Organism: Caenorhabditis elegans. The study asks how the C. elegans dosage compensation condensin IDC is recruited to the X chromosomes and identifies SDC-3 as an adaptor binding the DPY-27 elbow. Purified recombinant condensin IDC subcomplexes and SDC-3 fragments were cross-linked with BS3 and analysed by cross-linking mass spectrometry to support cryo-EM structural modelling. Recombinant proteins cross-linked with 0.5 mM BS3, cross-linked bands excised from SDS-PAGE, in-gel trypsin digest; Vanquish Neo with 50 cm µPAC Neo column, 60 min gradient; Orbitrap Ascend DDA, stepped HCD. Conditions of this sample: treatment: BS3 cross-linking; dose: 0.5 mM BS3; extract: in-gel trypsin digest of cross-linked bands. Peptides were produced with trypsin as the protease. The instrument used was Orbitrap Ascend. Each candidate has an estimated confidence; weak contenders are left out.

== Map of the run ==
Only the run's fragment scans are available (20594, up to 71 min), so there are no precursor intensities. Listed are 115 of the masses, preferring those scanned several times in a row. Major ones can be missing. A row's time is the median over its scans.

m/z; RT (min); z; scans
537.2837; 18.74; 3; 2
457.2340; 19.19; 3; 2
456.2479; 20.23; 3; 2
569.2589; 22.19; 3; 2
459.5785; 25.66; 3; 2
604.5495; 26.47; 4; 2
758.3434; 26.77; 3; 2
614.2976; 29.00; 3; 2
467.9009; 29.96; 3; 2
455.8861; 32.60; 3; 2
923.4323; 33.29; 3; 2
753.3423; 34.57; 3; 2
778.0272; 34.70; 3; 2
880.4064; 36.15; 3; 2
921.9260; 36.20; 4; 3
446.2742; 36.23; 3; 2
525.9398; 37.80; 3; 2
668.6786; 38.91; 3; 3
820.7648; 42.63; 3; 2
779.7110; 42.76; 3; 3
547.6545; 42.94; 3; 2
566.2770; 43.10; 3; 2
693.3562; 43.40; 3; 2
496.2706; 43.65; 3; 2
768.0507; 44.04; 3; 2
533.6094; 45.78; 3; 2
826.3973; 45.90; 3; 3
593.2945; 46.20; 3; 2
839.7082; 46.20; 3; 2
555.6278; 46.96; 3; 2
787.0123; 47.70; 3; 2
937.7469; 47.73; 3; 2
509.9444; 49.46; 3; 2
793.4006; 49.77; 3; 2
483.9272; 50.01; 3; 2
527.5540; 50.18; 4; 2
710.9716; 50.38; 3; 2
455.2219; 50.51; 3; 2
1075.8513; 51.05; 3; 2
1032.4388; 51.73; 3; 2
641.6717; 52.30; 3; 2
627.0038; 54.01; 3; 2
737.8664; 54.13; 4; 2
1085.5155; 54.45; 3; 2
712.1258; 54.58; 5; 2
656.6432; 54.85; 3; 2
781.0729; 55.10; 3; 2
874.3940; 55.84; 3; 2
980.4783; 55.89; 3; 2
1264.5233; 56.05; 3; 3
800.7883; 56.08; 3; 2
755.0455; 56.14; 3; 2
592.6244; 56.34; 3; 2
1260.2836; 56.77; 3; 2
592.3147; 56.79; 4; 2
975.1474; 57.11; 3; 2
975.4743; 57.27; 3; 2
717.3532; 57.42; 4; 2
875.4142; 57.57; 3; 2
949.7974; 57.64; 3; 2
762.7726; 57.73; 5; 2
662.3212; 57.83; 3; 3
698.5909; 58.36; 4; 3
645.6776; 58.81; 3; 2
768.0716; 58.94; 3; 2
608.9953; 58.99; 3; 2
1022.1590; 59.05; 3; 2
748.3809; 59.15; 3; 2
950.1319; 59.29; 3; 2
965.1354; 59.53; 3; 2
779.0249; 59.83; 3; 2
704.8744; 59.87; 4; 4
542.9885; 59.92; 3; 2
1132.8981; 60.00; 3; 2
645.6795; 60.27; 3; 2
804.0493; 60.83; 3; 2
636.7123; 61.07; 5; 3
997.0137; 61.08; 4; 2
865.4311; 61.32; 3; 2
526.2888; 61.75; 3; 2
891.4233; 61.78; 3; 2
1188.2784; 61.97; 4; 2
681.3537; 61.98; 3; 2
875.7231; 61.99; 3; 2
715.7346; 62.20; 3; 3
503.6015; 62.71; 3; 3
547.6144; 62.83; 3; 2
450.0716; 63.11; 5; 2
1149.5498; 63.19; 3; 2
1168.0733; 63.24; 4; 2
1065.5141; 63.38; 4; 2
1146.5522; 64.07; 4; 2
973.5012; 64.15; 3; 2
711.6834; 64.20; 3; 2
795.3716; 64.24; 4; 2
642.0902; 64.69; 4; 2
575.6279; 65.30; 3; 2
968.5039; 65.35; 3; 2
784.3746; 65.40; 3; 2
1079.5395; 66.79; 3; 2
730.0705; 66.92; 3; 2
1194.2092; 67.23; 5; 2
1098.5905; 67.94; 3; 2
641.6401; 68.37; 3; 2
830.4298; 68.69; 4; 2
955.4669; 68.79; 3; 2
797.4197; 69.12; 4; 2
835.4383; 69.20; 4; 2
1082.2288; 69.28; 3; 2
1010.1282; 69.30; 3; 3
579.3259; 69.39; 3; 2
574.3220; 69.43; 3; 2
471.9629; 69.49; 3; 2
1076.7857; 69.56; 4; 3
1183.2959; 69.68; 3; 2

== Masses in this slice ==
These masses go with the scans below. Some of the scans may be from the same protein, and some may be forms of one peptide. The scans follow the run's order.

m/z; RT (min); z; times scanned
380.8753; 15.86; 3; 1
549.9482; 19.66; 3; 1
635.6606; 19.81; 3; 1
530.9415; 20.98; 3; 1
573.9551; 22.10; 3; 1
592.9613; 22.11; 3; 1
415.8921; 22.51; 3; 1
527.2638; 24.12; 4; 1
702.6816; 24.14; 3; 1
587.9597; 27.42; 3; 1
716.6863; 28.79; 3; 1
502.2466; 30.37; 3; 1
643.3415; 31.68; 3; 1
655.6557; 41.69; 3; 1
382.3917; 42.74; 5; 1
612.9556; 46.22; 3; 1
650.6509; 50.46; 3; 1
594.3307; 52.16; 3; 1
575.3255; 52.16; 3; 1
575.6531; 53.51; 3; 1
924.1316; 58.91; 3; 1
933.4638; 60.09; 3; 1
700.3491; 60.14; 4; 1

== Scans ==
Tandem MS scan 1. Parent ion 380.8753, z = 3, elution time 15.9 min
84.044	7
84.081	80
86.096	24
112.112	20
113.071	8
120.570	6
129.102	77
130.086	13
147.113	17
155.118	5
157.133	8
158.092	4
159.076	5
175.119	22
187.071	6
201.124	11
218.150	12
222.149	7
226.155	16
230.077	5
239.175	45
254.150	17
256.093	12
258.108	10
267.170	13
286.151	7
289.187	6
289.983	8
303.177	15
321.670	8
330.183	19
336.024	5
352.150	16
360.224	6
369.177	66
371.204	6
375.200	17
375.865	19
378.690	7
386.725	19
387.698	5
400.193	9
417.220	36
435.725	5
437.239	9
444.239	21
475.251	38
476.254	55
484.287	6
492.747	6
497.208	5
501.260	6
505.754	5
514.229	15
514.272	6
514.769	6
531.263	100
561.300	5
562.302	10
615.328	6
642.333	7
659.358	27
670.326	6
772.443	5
Possible peptides:
* (+26)-LNDLKNNQR 90%
Explained peaks:
175.119,y(1)+
303.177,y(2)+
417.220,y(3)+
531.263,y(4)+
659.358,y(5)+
330.183,y(5)++
772.443,y(6)+
386.725,y(6)++
444.239,y(7)++
501.260,y(8)++
254.150,b(2)+
369.177,b(3)+
158.092,y(1)-NH3+
286.151,y(2)-NH3+
400.193,y(3)-NH3+
642.333,y(5)-NH3+
321.670,y(5)-NH3++
435.725,y(7)-NH3++
492.747,y(8)-NH3++
352.150,b(3)-NH3+
112.112,a(1)+
226.155,a(2)+
375.200,precursor-NH3+++
230.077,internal-ND
84.044,immonium Q-NH3
84.081,immonium K-NH3
86.096,immonium L/I

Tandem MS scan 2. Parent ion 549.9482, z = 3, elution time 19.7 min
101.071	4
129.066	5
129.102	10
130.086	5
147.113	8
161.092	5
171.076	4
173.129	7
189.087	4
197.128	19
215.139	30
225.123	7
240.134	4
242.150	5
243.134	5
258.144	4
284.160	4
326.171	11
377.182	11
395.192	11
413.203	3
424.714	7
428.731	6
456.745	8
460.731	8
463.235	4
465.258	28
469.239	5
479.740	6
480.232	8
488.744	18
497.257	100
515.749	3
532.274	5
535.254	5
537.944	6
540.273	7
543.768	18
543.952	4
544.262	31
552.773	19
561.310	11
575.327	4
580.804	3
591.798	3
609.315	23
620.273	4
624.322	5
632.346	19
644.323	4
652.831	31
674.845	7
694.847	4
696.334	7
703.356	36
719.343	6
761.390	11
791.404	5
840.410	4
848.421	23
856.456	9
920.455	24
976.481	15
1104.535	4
Possible peptides: no confident match

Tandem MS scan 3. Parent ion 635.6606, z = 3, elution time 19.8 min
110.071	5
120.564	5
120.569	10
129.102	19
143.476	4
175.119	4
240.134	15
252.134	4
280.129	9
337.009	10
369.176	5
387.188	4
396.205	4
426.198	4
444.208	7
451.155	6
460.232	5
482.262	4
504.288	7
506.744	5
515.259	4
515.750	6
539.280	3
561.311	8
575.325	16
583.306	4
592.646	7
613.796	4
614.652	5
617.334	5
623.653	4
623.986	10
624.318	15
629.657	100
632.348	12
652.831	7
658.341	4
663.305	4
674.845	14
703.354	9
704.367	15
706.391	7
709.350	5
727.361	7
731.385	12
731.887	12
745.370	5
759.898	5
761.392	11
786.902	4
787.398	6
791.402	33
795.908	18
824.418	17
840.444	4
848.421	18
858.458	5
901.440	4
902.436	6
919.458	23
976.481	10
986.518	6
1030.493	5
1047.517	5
Possible peptides:
* EKE(cam)LTSLQQSEASNRK 50%
* EK(cam)ELTSLQQSEASNRK 10%
* (cam)-EKELTSLQQSEASNRK 5%
Explained peaks, assuming the first:
504.288,y(4)+
575.325,y(5)+
704.367,y(6)+
791.402,y(7)+
396.205,y(7)++
919.458,y(8)+
460.232,y(8)++
1047.517,y(9)+
624.318,y(11)++
674.845,y(12)++
731.385,y(13)++
824.418,y(14)++
592.646,y(15)+++
444.208,b(3)+
658.341,b(5)+
745.370,b(6)+
858.458,b(7)+
986.518,b(8)+
129.102,y(1)-H2O+
901.440,y(8)-H2O+
902.436,y(8)-NH3+
1030.493,y(9)-NH3+
515.259,y(9)-H2O++
515.750,y(9)-NH3++
240.134,b(2)-H2O+
120.569,b(2)-H2O++
426.198,b(3)-H2O+
539.280,b(4)-H2O+
727.361,b(6)-H2O+
840.444,b(7)-H2O+
629.657,precursor-H2O+++
731.887,y(13)++ 13C

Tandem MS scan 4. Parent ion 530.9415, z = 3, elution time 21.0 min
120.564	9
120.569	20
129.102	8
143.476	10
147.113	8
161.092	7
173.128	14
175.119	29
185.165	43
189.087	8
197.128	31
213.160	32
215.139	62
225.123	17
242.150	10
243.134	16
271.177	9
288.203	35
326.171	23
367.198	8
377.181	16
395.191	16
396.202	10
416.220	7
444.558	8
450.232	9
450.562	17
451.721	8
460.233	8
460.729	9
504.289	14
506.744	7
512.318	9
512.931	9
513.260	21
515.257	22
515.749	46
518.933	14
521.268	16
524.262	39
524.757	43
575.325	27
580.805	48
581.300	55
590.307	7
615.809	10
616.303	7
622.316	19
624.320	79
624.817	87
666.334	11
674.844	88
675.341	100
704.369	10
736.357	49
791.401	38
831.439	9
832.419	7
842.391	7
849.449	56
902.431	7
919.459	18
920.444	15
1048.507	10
Possible peptides:
* ELTSLQQSEASNRK 99%
Explained peaks:
147.113,y(1)+
504.289,y(4)+
575.325,y(5)+
704.369,y(6)+
791.401,y(7)+
396.202,y(7)++
919.459,y(8)+
460.233,y(8)++
524.262,y(9)++
580.805,y(10)++
624.320,y(11)++
674.844,y(12)++
450.232,y(12)+++
243.134,b(2)+
129.102,y(1)-H2O+
902.431,y(8)-NH3+
451.721,y(8)-NH3++
515.257,y(9)-H2O++
515.749,y(9)-NH3++
615.809,y(11)-NH3++
666.334,y(12)-NH3++
225.123,b(2)-H2O+
326.171,b(3)-H2O+
215.139,a(2)+
161.092,internal-TS-CO
189.087,internal-TS
242.150,internal-LQ
624.817,y(11)++ 13C
675.341,y(12)++ 13C

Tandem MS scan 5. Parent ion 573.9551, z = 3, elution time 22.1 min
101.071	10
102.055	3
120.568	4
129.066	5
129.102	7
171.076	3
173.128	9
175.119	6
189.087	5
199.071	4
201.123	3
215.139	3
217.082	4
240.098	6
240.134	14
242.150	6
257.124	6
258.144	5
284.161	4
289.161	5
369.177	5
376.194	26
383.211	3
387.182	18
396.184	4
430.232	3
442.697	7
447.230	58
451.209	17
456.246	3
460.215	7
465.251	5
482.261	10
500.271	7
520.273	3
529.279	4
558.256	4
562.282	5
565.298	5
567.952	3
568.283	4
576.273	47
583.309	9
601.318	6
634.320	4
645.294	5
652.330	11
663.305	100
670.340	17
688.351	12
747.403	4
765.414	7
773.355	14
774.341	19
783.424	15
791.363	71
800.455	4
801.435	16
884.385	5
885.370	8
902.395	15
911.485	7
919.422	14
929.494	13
Possible peptides:
* EKELTSLQQSEASNR 99%
Explained peaks:
175.119,y(1)+
289.161,y(2)+
376.194,y(3)+
447.230,y(4)+
576.273,y(5)+
663.305,y(6)+
791.363,y(7)+
396.184,y(7)++
919.422,y(8)+
460.215,y(8)++
258.144,b(2)+
500.271,b(4)+
601.318,b(5)+
688.351,b(6)+
801.435,b(7)+
929.494,b(8)+
465.251,b(8)++
529.279,b(9)++
645.294,y(6)-H2O+
773.355,y(7)-H2O+
774.341,y(7)-NH3+
902.395,y(8)-NH3+
451.209,y(8)-H2O++
240.134,b(2)-H2O+
369.177,b(3)-H2O+
482.261,b(4)-H2O+
583.309,b(5)-H2O+
670.340,b(6)-H2O+
783.424,b(7)-H2O+
911.485,b(8)-H2O+
456.246,b(8)-H2O++
520.273,b(9)-H2O++
102.055,a(1)+
567.952,precursor-H2O+++
568.283,precursor-NH3+++
171.076,internal-TS-H2O
173.128,internal-SL-CO
189.087,internal-TS
199.071,internal-SE-H2O
201.123,internal-SL
215.139,internal-LT
217.082,internal-SE
242.150,internal-LQ
257.124,internal-QQ
430.232,internal-TSLQ
101.071,immonium Q

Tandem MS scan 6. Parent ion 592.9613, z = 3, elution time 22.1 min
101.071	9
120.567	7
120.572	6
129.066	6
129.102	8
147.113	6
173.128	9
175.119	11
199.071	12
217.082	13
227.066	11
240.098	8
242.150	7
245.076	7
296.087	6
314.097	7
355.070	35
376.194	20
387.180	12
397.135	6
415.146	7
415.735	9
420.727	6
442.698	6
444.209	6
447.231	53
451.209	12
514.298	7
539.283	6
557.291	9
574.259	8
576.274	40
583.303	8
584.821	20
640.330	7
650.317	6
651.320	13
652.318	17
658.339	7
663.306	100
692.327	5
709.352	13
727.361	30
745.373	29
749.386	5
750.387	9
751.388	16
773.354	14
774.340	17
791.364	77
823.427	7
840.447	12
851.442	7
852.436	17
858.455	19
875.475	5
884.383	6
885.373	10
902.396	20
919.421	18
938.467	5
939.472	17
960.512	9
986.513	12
Possible peptides:
* EK(cam)ELTSLQQSEASNR 30%
* (cam)-EKELTSLQQSEASNR 20%
* E(cam)KELTSLQQSEASNR 10%
* EKE(cam)LTSLQQSEASNR 10%
Explained peaks, assuming the first:
175.119,y(1)+
376.194,y(3)+
447.231,y(4)+
576.274,y(5)+
663.306,y(6)+
791.364,y(7)+
919.421,y(8)+
444.209,b(3)+
557.291,b(4)+
658.339,b(5)+
745.373,b(6)+
858.455,b(7)+
986.513,b(8)+
773.354,y(7)-H2O+
774.340,y(7)-NH3+
387.180,y(7)-H2O++
902.396,y(8)-NH3+
451.209,y(8)-H2O++
539.283,b(4)-H2O+
640.330,b(5)-H2O+
727.361,b(6)-H2O+
840.447,b(7)-H2O+
420.727,b(7)-H2O++
199.071,internal-SE-H2O
217.082,internal-SE
242.150,internal-LQ
101.071,immonium Q

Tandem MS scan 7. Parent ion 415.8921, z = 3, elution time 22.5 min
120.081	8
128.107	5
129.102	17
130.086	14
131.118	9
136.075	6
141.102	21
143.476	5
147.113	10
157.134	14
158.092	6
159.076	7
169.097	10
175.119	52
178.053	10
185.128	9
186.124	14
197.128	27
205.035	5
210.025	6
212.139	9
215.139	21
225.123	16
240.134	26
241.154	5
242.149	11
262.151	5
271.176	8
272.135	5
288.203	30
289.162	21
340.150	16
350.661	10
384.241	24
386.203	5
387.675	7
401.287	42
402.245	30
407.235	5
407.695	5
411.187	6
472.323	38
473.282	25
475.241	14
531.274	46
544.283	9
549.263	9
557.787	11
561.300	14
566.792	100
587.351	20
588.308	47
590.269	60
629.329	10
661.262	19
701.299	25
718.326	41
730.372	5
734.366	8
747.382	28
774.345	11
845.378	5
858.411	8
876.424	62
Possible peptides:
* IAK(cam)EC(cam)DALIR 75%
Explained peaks:
175.119,y(1)+
288.203,y(2)+
401.287,y(3)+
472.323,y(4)+
587.351,y(5)+
747.382,y(6)+
876.424,y(7)+
531.274,y(8)++
566.792,y(9)++
185.128,b(2)+
774.345,b(6)+
387.675,b(6)++
845.378,b(7)+
158.092,y(1)-NH3+
271.176,y(2)-NH3+
858.411,y(7)-H2O+
557.787,y(9)-H2O++
157.134,a(2)+
386.203,internal-AK(cam)E

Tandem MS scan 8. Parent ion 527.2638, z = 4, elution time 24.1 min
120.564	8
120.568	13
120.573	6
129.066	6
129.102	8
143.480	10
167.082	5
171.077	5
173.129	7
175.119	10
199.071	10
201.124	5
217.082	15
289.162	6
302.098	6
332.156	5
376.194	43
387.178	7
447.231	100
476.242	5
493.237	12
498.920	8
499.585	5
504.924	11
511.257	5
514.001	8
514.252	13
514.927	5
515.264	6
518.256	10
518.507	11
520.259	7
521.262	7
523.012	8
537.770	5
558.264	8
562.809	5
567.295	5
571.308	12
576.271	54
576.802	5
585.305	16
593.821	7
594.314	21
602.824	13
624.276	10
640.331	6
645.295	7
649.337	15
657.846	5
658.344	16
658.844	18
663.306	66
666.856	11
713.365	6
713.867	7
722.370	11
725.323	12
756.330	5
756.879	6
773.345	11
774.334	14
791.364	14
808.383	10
Against scan 5, the neutral mass is about 386.18 Da heavier. Recurring here: that scan's y(1)+, y(2)+, y(3)+, y(4)+, y(5)+, y(6)+ and y(7)+. Moved by the same mass, divided by the ion's charge: that scan's b(8)++ to 658.344 (b(11)++ here), b(9)++ to 722.370 (b(12)++ here).
Possible peptides:
* EEKEKELTSLQQSEASNR 99%
Explained peaks:
175.119,y(1)+
289.162,y(2)+
376.194,y(3)+
447.231,y(4)+
576.271,y(5)+
663.306,y(6)+
332.156,y(6)++
791.364,y(7)+
537.770,b(9)++
594.314,b(10)++
658.344,b(11)++
722.370,b(12)++
558.264,y(5)-H2O+
645.295,y(6)-H2O+
774.334,y(7)-NH3+
387.178,y(7)-H2O++
585.305,b(10)-H2O++
649.337,b(11)-H2O++
713.365,b(12)-H2O++
756.879,b(13)-H2O++
173.129,internal-SL-CO
199.071,internal-SE-H2O
201.124,internal-SL
217.082,internal-SE
658.844,b(11)++ 13C
713.867,b(12)-H2O++ 13C

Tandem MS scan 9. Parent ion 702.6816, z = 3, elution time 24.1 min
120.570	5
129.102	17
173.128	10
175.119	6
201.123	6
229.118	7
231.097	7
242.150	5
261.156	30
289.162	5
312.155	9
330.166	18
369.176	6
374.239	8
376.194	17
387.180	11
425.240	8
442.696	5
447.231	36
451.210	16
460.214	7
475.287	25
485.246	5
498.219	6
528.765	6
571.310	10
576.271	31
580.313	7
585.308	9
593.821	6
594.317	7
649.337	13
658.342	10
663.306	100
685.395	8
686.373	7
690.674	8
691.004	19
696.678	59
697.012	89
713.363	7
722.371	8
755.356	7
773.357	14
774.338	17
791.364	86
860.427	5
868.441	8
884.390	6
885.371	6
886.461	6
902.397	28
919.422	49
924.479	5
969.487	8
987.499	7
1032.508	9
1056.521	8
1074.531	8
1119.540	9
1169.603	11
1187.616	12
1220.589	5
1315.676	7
Same neutral mass as scan 8, at another charge and at about the same time. The peaks in common include scan 8's b(12)++, y(1)+, y(2)+, y(3)+, y(4)+, y(5)+, y(6)+ and y(7)+.
Possible peptides:
* EEKEKELTSLQQSEASNR 99%
Explained peaks:
175.119,y(1)+
289.162,y(2)+
376.194,y(3)+
447.231,y(4)+
576.271,y(5)+
663.306,y(6)+
791.364,y(7)+
919.422,y(8)+
460.214,y(8)++
1032.508,y(9)+
1119.540,y(10)+
1220.589,y(11)+
860.427,y(15)++
924.479,y(16)++
987.499,b(8)+
1074.531,b(9)+
1187.616,b(10)+
594.317,b(10)++
1315.676,b(11)+
658.342,b(11)++
722.371,b(12)++
774.338,y(7)-NH3+
902.397,y(8)-NH3+
451.210,y(8)-H2O++
369.176,b(3)-H2O+
498.219,b(4)-H2O+
755.356,b(6)-H2O+
868.441,b(7)-H2O+
969.487,b(8)-H2O+
485.246,b(8)-H2O++
1056.521,b(9)-H2O+
528.765,b(9)-H2O++
1169.603,b(10)-H2O+
585.308,b(10)-H2O++
649.337,b(11)-H2O++
713.363,b(12)-H2O++
231.097,a(2)+
696.678,precursor-H2O+++
697.012,precursor-NH3+++
173.128,internal-SL-CO
201.123,internal-SL
242.150,internal-LQ

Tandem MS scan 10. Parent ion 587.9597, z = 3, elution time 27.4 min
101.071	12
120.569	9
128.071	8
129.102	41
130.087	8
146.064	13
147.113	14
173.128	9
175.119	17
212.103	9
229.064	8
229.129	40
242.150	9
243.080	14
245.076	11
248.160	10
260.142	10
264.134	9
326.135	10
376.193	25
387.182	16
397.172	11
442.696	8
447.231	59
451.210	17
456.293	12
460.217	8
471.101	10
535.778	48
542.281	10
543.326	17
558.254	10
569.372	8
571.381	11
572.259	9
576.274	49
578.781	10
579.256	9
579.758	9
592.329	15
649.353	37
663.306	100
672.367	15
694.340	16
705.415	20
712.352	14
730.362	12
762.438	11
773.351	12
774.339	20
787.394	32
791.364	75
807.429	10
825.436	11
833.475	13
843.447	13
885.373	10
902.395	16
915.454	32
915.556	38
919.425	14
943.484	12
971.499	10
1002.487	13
Possible peptides:
* (ac)-EKELTSLQQSEASNR 30%
Explained peaks:
175.119,y(1)+
376.193,y(3)+
447.231,y(4)+
576.274,y(5)+
663.306,y(6)+
791.364,y(7)+
919.425,y(8)+
460.217,y(8)++
542.281,b(4)+
730.362,b(6)+
843.447,b(7)+
971.499,b(8)+
773.351,y(7)-H2O+
774.339,y(7)-NH3+
387.182,y(7)-H2O++
902.395,y(8)-NH3+
451.210,y(8)-H2O++
787.394,y(14)-NH3++
712.352,b(6)-H2O+
825.436,b(7)-H2O+
242.150,internal-LQ
101.071,immonium Q

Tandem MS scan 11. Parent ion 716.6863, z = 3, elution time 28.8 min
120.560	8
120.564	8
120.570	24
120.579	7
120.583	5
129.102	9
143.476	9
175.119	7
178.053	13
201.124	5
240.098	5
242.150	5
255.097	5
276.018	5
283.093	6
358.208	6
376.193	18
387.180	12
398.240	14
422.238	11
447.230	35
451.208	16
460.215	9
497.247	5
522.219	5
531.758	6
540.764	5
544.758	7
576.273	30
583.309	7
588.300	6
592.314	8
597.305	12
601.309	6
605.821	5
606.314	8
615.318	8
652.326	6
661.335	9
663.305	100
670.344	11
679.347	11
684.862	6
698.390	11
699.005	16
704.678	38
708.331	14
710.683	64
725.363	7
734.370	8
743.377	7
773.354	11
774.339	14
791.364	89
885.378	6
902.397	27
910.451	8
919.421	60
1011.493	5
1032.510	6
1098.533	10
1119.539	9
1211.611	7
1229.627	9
Possible peptides:
* EEKEK(ac)ELTSLQQSEASNR 40%
* (ac)-EEKEKELTSLQQSEASNR 25%
* EEK(ac)EKELTSLQQSEASNR 15%
Explained peaks, assuming the first:
175.119,y(1)+
376.193,y(3)+
447.230,y(4)+
576.273,y(5)+
663.305,y(6)+
791.364,y(7)+
919.421,y(8)+
460.215,y(8)++
1032.510,y(9)+
1119.539,y(10)+
1229.627,b(10)+
615.318,b(10)++
679.347,b(11)++
743.377,b(12)++
773.354,y(7)-H2O+
774.339,y(7)-NH3+
902.397,y(8)-NH3+
451.208,y(8)-H2O++
910.451,b(7)-H2O+
1011.493,b(8)-H2O+
1098.533,b(9)-H2O+
1211.611,b(10)-H2O+
606.314,b(10)-H2O++
670.344,b(11)-H2O++
734.370,b(12)-H2O++
710.683,precursor-H2O+++
201.124,internal-SL
242.150,internal-LQ

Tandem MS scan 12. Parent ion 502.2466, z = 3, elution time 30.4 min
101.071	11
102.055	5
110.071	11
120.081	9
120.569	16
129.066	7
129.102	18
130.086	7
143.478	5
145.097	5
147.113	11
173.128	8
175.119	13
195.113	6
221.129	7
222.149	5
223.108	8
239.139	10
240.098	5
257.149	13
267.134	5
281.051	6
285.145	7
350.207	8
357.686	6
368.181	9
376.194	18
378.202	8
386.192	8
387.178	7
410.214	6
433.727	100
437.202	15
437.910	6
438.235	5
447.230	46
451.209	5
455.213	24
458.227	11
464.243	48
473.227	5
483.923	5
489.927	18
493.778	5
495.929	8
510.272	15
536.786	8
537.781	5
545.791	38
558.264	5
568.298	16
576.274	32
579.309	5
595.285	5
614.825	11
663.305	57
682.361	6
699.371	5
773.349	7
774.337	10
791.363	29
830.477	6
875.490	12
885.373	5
Against scan 5, this peptide measures about 215.13 Da lighter. Recurring here: that scan's y(1)+, y(3)+, y(4)+, y(5)+, y(6)+ and y(7)+. Moved by the same mass: scan 5's b(4)+ to 285.145 (b(2)+ here), b(5)+ to 386.192 (b(3)+ here), b(6)+ to 473.227 (b(4)+ here).
Possible peptides:
* (ac)-ELTSLQQSEASNR 80%
Explained peaks:
175.119,y(1)+
376.194,y(3)+
447.230,y(4)+
576.274,y(5)+
663.305,y(6)+
791.363,y(7)+
285.145,b(2)+
386.192,b(3)+
473.227,b(4)+
558.264,y(5)-H2O+
773.349,y(7)-H2O+
774.337,y(7)-NH3+
387.178,y(7)-H2O++
451.209,y(8)-H2O++
267.134,b(2)-H2O+
368.181,b(3)-H2O+
455.213,b(4)-H2O+
568.298,b(5)-H2O+
257.149,a(2)+
101.071,immonium Q
102.055,immonium E

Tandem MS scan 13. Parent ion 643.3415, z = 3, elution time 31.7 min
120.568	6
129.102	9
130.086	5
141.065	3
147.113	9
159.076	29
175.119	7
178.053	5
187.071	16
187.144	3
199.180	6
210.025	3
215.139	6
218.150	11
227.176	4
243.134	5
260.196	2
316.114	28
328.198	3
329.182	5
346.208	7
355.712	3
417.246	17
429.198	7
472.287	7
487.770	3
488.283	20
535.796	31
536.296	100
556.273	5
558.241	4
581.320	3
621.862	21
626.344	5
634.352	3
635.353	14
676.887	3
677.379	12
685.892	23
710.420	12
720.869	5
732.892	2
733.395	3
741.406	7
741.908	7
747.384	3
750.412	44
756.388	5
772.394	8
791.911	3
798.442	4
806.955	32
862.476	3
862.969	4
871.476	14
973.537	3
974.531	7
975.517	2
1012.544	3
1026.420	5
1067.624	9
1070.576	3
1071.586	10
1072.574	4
Possible peptides:
* DAELEQK(carb)AAQAKLNDLK 30%
* DAELEQKAAQAK(carb)LNDLK 5%
Explained peaks, assuming the first:
147.113,y(1)+
260.196,y(2)+
621.862,y(11)++
685.892,y(12)++
750.412,y(13)++
806.955,y(14)++
871.476,y(15)++
581.320,y(15)+++
187.071,b(2)+
316.114,b(3)+
429.198,b(4)+
558.241,b(5)+
129.102,y(1)-H2O+
130.086,y(1)-NH3+
676.887,y(12)-H2O++
677.379,y(12)-NH3++
741.406,y(13)-H2O++
798.442,y(14)-NH3++
862.476,y(15)-H2O++
862.969,y(15)-NH3++
159.076,a(2)+
215.139,internal-EL-CO
243.134,internal-EL
328.198,internal-QAK
741.908,y(13)-H2O++ 13C

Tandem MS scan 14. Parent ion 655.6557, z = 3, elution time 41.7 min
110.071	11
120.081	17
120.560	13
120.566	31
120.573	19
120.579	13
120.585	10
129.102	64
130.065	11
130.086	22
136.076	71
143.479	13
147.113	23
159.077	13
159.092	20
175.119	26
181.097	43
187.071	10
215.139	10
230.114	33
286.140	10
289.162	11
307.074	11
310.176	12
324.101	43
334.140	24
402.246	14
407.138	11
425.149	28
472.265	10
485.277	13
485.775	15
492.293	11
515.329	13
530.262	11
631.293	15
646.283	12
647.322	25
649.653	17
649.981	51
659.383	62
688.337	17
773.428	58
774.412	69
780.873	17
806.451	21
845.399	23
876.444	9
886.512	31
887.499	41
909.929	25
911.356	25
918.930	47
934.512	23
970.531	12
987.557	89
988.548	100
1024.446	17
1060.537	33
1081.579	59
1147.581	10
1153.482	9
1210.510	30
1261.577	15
Possible peptides:
* KFEWLSDEEAHFNK(cam)K 15%
* KFEWLSDEEAH(cam)FNKK 15%
* KFEWLSDEE(cam)AHFNKK 5%
* KFEWLSDE(cam)EAHFNKK 5%
Explained peaks, assuming the first:
147.113,y(1)+
530.262,y(8)++
1261.577,y(10)+
631.293,y(10)++
780.873,y(12)++
845.399,y(13)++
918.930,y(14)++
909.929,b(14)++
129.102,y(1)-H2O+
130.086,y(1)-NH3+
649.653,precursor-H2O+++
649.981,precursor-NH3+++
110.071,immonium H
120.081,immonium F
159.092,immonium W

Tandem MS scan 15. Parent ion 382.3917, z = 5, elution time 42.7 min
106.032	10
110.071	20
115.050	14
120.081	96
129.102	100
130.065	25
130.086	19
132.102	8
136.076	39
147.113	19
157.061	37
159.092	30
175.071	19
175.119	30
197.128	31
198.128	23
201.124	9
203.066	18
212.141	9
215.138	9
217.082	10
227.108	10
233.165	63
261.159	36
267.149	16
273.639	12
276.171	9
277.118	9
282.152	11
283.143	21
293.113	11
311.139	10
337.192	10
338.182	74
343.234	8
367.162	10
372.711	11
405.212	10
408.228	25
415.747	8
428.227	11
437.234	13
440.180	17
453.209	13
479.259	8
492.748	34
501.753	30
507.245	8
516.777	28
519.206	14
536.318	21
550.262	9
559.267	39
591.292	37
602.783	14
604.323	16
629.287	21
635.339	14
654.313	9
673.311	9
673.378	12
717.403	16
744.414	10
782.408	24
Possible peptides:
* KFEWLSDEEAHFNKK 99%
Explained peaks:
147.113,y(1)+
536.318,y(4)+
673.378,y(5)+
337.192,y(5)++
744.414,y(6)+
372.711,y(6)++
437.234,y(7)++
501.753,y(8)++
559.267,y(9)++
602.783,y(10)++
276.171,b(2)+
405.212,b(3)+
591.292,b(4)+
129.102,y(1)-H2O+
130.086,y(1)-NH3+
428.227,y(7)-H2O++
492.748,y(8)-H2O++
550.262,y(9)-H2O++
110.071,immonium H
120.081,immonium F
159.092,immonium W

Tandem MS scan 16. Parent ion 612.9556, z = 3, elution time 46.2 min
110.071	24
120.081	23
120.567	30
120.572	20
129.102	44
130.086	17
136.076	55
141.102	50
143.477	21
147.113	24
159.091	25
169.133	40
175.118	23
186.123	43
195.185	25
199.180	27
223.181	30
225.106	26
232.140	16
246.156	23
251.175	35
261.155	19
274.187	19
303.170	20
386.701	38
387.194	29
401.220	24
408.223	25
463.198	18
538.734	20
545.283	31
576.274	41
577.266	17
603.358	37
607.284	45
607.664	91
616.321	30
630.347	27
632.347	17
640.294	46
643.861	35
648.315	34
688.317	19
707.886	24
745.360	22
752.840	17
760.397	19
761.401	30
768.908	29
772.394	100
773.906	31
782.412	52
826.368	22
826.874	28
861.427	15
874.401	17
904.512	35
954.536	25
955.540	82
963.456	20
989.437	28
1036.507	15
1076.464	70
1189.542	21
Possible peptides:
* K(cam)FEWLSDEEAHFNK 75%
* (cam)-KFEWLSDEEAHFNK 15%
Explained peaks, assuming the first:
147.113,y(1)+
261.155,y(2)+
408.223,y(3)+
545.283,y(4)+
616.321,y(5)+
745.360,y(6)+
874.401,y(7)+
989.437,y(8)+
1076.464,y(9)+
538.734,y(9)++
1189.542,y(10)+
688.317,y(11)++
752.840,y(12)++
826.368,y(13)++
648.315,b(4)+
761.401,b(5)+
963.456,b(7)+
129.102,y(1)-H2O+
130.086,y(1)-NH3+
607.284,precursor-NH3+++
463.198,internal-FEW
110.071,immonium H
120.081,immonium F
159.091,immonium W
826.874,y(13)++ 13C

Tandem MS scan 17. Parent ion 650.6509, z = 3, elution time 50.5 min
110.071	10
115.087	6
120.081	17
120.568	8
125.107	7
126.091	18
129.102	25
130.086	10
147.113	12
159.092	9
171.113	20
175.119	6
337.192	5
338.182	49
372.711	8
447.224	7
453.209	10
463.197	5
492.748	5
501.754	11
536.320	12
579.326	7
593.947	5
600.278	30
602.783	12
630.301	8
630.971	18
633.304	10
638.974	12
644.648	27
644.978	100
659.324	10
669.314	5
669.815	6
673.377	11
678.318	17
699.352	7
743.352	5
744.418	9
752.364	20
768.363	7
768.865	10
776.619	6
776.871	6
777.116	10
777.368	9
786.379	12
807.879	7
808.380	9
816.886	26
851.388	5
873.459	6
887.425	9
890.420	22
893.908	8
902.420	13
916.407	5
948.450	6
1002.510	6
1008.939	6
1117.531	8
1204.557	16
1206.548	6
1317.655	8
Against scan 15, this peptide measures about 42.01 Da heavier. The peaks in common include that scan's y(1)+, y(4)+, y(5)+, y(5)++, y(6)+, y(6)++, y(8)++ and y(10)++. Moved by the same mass: scan 15's b(3)+ to 447.224, b(4)+ to 633.304.
Possible peptides:
* (ac)-KFEWLSDEEAHFNKK 75%
* K(ac)FEWLSDEEAHFNKK 15%
Explained peaks, assuming the first:
147.113,y(1)+
536.320,y(4)+
673.377,y(5)+
337.192,y(5)++
744.418,y(6)+
372.711,y(6)++
873.459,y(7)+
501.754,y(8)++
1117.531,y(9)+
1204.557,y(10)+
602.783,y(10)++
1317.655,y(11)+
659.324,y(11)++
752.364,y(12)++
816.886,y(13)++
890.420,y(14)++
593.947,y(14)+++
171.113,b(1)+
447.224,b(3)+
633.304,b(4)+
948.450,b(7)+
902.420,b(14)++
129.102,y(1)-H2O+
130.086,y(1)-NH3+
492.748,y(8)-H2O++
743.352,y(12)-H2O++
807.879,y(13)-H2O++
808.380,y(13)-NH3++
893.908,b(14)-NH3++
644.648,precursor-H2O+++
644.978,precursor-NH3+++
463.197,internal-FEW
110.071,immonium H
120.081,immonium F
159.092,immonium W

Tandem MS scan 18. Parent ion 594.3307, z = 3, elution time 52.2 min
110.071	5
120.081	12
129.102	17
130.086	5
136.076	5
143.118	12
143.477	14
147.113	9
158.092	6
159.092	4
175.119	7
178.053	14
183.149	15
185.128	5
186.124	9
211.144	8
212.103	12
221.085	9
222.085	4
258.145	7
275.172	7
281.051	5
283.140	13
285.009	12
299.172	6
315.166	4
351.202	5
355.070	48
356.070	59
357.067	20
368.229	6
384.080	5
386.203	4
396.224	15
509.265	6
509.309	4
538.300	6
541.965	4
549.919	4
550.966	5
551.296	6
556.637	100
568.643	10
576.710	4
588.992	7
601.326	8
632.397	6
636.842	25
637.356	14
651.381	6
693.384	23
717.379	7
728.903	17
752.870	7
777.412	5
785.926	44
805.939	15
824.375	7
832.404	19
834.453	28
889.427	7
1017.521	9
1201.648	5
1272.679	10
Possible peptides:
* LPNAIAALK(cam)DAELEQK 65%
* LPNAIAALKD(cam)AELEQK 10%
Explained peaks, assuming the first:
147.113,y(1)+
275.172,y(2)+
717.379,y(6)+
832.404,y(7)+
1017.521,y(8)+
509.265,y(8)++
1201.648,y(10)+
601.326,y(10)++
1272.679,y(11)+
636.842,y(11)++
693.384,y(12)++
728.903,y(13)++
785.926,y(14)++
834.453,y(15)++
556.637,y(15)+++
211.144,b(2)+
396.224,b(4)+
509.309,b(5)+
651.381,b(7)+
129.102,y(1)-H2O+
130.086,y(1)-NH3+
258.145,y(2)-NH3+
386.203,y(3)-H2O+
777.412,y(14)-NH3++
183.149,a(2)+
368.229,a(4)+
283.140,internal-PNA
299.172,internal-NAI
538.300,internal-PNAIAA

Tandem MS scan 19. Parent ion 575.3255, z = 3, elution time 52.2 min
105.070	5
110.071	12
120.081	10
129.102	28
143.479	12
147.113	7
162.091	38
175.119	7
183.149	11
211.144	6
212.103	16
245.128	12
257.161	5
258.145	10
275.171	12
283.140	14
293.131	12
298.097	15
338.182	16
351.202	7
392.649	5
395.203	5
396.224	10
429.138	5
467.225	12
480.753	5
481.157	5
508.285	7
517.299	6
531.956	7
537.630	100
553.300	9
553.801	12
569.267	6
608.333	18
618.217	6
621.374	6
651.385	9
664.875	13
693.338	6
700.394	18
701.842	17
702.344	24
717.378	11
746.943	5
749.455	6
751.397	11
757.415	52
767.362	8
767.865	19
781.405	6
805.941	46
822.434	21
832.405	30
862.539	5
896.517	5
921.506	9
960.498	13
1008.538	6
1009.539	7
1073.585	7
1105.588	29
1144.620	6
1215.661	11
Possible peptides:
* LPNAIAALKDAELEQK 99%
Explained peaks:
147.113,y(1)+
275.171,y(2)+
517.299,y(4)+
717.378,y(6)+
832.405,y(7)+
960.498,y(8)+
480.753,y(8)++
1073.585,y(9)+
1144.620,y(10)+
1215.661,y(11)+
608.333,y(11)++
664.875,y(12)++
700.394,y(13)++
757.415,y(14)++
805.941,y(15)++
537.630,y(15)+++
211.144,b(2)+
396.224,b(4)+
651.385,b(7)+
129.102,y(1)-H2O+
257.161,y(2)-H2O+
258.145,y(2)-NH3+
183.149,a(2)+
283.140,internal-PNA

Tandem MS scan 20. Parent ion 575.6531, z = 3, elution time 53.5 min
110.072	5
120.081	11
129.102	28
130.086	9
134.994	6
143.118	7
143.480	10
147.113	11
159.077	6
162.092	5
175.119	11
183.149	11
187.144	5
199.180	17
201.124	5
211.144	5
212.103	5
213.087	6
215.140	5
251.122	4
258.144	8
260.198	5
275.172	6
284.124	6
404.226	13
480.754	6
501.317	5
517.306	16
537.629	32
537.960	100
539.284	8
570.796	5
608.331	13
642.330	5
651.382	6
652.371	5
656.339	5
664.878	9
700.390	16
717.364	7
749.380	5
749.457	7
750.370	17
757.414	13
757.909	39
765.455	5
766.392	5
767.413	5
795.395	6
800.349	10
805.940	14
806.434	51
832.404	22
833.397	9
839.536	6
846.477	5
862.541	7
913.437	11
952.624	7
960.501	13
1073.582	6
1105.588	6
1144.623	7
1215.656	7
Against scan 19, the neutral mass is about 0.98 Da heavier. Recurring here: scan 19's y(8)+, y(8)++, y(9)+, y(10)+, y(11)+, y(11)++, y(12)++ and y(13)++. Shifted by that mass, divided by the ion's charge: scan 19's b(7)+ to 652.371, y(14)++ to 757.909, y(15)++ to 806.434, y(15)+++ to 537.960.
Possible peptides:
* LPN(deam)AIAALKDAELEQK 98%
Explained peaks:
147.113,y(1)+
275.172,y(2)+
832.404,y(7)+
960.501,y(8)+
480.754,y(8)++
1073.582,y(9)+
1144.623,y(10)+
1215.656,y(11)+
608.331,y(11)++
664.878,y(12)++
700.390,y(13)++
757.909,y(14)++
806.434,y(15)++
537.960,y(15)+++
211.144,b(2)+
652.371,b(7)+
765.455,b(8)+
129.102,y(1)-H2O+
130.086,y(1)-NH3+
258.144,y(2)-NH3+
183.149,a(2)+
284.124,internal-PN(deam)A
539.284,internal-PN(deam)AIAA

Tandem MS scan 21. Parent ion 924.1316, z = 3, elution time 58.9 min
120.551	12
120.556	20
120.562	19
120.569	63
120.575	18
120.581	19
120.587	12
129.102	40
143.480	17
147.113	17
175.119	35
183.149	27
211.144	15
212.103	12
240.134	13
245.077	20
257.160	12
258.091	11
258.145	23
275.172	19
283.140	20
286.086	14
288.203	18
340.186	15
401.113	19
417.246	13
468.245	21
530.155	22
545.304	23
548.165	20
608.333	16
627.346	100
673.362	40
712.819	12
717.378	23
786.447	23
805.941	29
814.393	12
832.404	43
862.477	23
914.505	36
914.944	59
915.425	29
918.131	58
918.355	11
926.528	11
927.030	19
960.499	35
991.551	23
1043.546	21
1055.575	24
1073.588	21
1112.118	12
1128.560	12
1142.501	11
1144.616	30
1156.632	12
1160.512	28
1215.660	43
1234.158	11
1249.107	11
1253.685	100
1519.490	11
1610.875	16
Relative to scan 19, the neutral mass is about 1046.42 Da heavier. Shared peaks include scan 19's y(6)+, y(7)+, y(8)+, y(9)+, y(10)+, y(11)+, y(11)++ and y(15)++.
Possible peptides:
* E(me)C(cam)DELEEKLPNAIAALKDAELEQK 90%
Explained peaks:
147.113,y(1)+
275.172,y(2)+
717.378,y(6)+
832.404,y(7)+
960.499,y(8)+
1073.588,y(9)+
1144.616,y(10)+
1215.660,y(11)+
608.333,y(11)++
1610.875,y(15)+
805.941,y(15)++
862.477,y(16)++
926.528,y(17)++
1055.575,y(19)++
1112.118,y(20)++
1234.158,y(22)++
548.165,b(4)+
1160.512,b(9)+
129.102,y(1)-H2O+
257.160,y(2)-H2O+
258.145,y(2)-NH3+
814.393,y(7)-H2O+
286.086,b(2)-H2O+
401.113,b(3)-H2O+
530.155,b(4)-H2O+
1142.501,b(9)-H2O+
712.819,b(12)-H2O++
918.131,precursor-H2O+++
283.140,internal-PNA
927.030,y(17)++ 13C

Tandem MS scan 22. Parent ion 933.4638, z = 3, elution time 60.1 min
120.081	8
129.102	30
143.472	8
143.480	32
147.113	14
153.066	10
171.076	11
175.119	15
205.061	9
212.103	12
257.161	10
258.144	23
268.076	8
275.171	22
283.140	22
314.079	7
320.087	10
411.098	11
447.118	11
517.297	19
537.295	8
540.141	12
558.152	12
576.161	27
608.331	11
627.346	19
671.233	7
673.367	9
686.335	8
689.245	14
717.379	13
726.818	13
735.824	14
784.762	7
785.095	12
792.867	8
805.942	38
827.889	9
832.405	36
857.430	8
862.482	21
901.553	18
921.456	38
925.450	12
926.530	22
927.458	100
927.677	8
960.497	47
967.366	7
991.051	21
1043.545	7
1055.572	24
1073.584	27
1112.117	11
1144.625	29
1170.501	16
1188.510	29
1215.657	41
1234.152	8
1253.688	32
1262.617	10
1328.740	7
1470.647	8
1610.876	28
Against scan 21, the neutral mass is about 28.00 Da heavier. The peaks in common include scan 21's y(11)++, y(15)+, y(15)++, y(16)++, y(17)++, y(19)++, y(20)++ and y(22)++. Shifted by that mass: scan 21's b(4)+ to 576.161, b(9)+ to 1188.510.
Possible peptides:
* (ac)-EC(cam)DELEEKLPNAIAALKDAELEQK 65%
Explained peaks:
147.113,y(1)+
275.171,y(2)+
517.297,y(4)+
717.379,y(6)+
832.405,y(7)+
960.497,y(8)+
1073.584,y(9)+
537.295,y(9)++
1144.625,y(10)+
1215.657,y(11)+
608.331,y(11)++
1328.740,y(12)+
1610.876,y(15)+
805.942,y(15)++
862.482,y(16)++
926.530,y(17)++
991.051,y(18)++
1055.572,y(19)++
1112.117,y(20)++
784.762,y(21)+++
1234.152,y(22)++
447.118,b(3)+
576.161,b(4)+
689.245,b(5)+
1188.510,b(9)+
1470.647,b(12)+
735.824,b(12)++
827.889,b(14)++
1262.617,b(22)++
129.102,y(1)-H2O+
257.161,y(2)-H2O+
258.144,y(2)-NH3+
314.079,b(2)-H2O+
558.152,b(4)-H2O+
671.233,b(5)-H2O+
1170.501,b(9)-H2O+
726.818,b(12)-H2O++
927.458,precursor-H2O+++
212.103,internal-PN
283.140,internal-PNA
785.095,y(21)+++ 13C

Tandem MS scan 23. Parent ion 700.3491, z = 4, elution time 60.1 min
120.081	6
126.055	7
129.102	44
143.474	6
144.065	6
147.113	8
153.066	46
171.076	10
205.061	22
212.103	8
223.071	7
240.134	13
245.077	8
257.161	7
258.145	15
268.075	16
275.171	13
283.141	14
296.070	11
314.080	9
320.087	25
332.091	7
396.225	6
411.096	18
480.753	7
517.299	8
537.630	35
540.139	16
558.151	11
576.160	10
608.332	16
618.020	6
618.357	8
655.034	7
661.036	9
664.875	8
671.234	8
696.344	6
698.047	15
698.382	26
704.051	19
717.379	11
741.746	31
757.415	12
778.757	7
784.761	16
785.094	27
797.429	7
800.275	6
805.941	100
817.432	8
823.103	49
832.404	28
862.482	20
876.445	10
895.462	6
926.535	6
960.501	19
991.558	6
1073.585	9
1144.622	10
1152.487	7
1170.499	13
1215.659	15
Against scan 21, this peptide measures about 27.99 Da heavier. Shared peaks include that scan's y(8)+, y(9)+, y(10)+, y(11)+, y(11)++, y(15)++, y(16)++ and y(17)++. Shifted by that mass: that scan's b(4)+ to 576.160.
Possible peptides:
* (ac)-EC(cam)DELEEKLPNAIAALKDAELEQK 80%
Explained peaks:
147.113,y(1)+
275.171,y(2)+
517.299,y(4)+
717.379,y(6)+
832.404,y(7)+
960.501,y(8)+
480.753,y(8)++
1073.585,y(9)+
1144.622,y(10)+
1215.659,y(11)+
608.332,y(11)++
664.875,y(12)++
757.415,y(14)++
805.941,y(15)++
537.630,y(15)+++
862.482,y(16)++
926.535,y(17)++
618.020,y(17)+++
661.036,y(18)+++
704.051,y(19)+++
741.746,y(20)+++
784.761,y(21)+++
823.103,y(22)+++
876.445,y(23)+++
332.091,b(2)+
576.160,b(4)+
129.102,y(1)-H2O+
257.161,y(2)-H2O+
258.145,y(2)-NH3+
797.429,y(15)-NH3++
314.080,b(2)-H2O+
558.151,b(4)-H2O+
671.234,b(5)-H2O+
800.275,b(6)-H2O+
1170.499,b(9)-H2O+
144.065,a(1)+
212.103,internal-PN
245.077,internal-DE
283.141,internal-PNA
396.225,internal-LPNA
618.357,y(17)+++ 13C
785.094,y(21)+++ 13C

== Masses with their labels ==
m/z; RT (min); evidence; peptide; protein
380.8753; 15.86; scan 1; (+26)-LNDLKNNQR; mix-1
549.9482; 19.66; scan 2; unlabelled; -
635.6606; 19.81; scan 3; EKE(cam)LTSLQQSEASNRK (uncertain); mix-1, if the peptide is right
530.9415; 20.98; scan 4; ELTSLQQSEASNRK; mix-1
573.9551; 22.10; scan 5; EKELTSLQQSEASNR; mix-1
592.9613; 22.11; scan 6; EK(cam)ELTSLQQSEASNR (only a guess); mix-1, if the peptide is right
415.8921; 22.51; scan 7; IAK(cam)EC(cam)DALIR (uncertain); mix-1, if the peptide is right
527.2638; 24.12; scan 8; EEKEKELTSLQQSEASNR; mix-1
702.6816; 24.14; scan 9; EEKEKELTSLQQSEASNR; mix-1
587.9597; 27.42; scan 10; (ac)-EKELTSLQQSEASNR (only a guess); mix-1, if the peptide is right
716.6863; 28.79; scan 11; EEKEK(ac)ELTSLQQSEASNR (only a guess); mix-1, if the peptide is right
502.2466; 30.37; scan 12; (ac)-ELTSLQQSEASNR (uncertain); mix-1, if the peptide is right
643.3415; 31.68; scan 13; DAELEQK(carb)AAQAKLNDLK (only a guess); mix-1, if the peptide is right
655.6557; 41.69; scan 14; KFEWLSDEEAHFNK(cam)K (only a guess); mix-1, if the peptide is right
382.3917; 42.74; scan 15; KFEWLSDEEAHFNKK; mix-1
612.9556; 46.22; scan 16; K(cam)FEWLSDEEAHFNK (site uncertain); mix-1
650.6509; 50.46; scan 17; (ac)-KFEWLSDEEAHFNKK (site uncertain); mix-1
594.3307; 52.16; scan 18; LPNAIAALK(cam)DAELEQK (uncertain); mix-1, if the peptide is right
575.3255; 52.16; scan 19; LPNAIAALKDAELEQK; mix-1
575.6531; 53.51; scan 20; LPN(deam)AIAALKDAELEQK; mix-1
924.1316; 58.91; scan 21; E(me)C(cam)DELEEKLPNAIAALKDAELEQK; mix-1
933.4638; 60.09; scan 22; (ac)-EC(cam)DELEEKLPNAIAALKDAELEQK (uncertain); mix-1, if the peptide is right
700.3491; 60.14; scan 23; (ac)-EC(cam)DELEEKLPNAIAALKDAELEQK (uncertain); mix-1, if the peptide is right

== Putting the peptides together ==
- Scans 1, 4, 5, 8, 9, 15, 16, 17, 19, 20 and 21: 8 peptides of Mitotic chromosome and X-chromosome-associated protein mix-1 (mix-1, Q09591). These scans cover residues 861-884, 890-898, 926-944 and 952-966 of its 1244 residues. Scans 3, 6, 7, 10, 11, 12, 13, 14, 18, 22 and 23 may belong here too.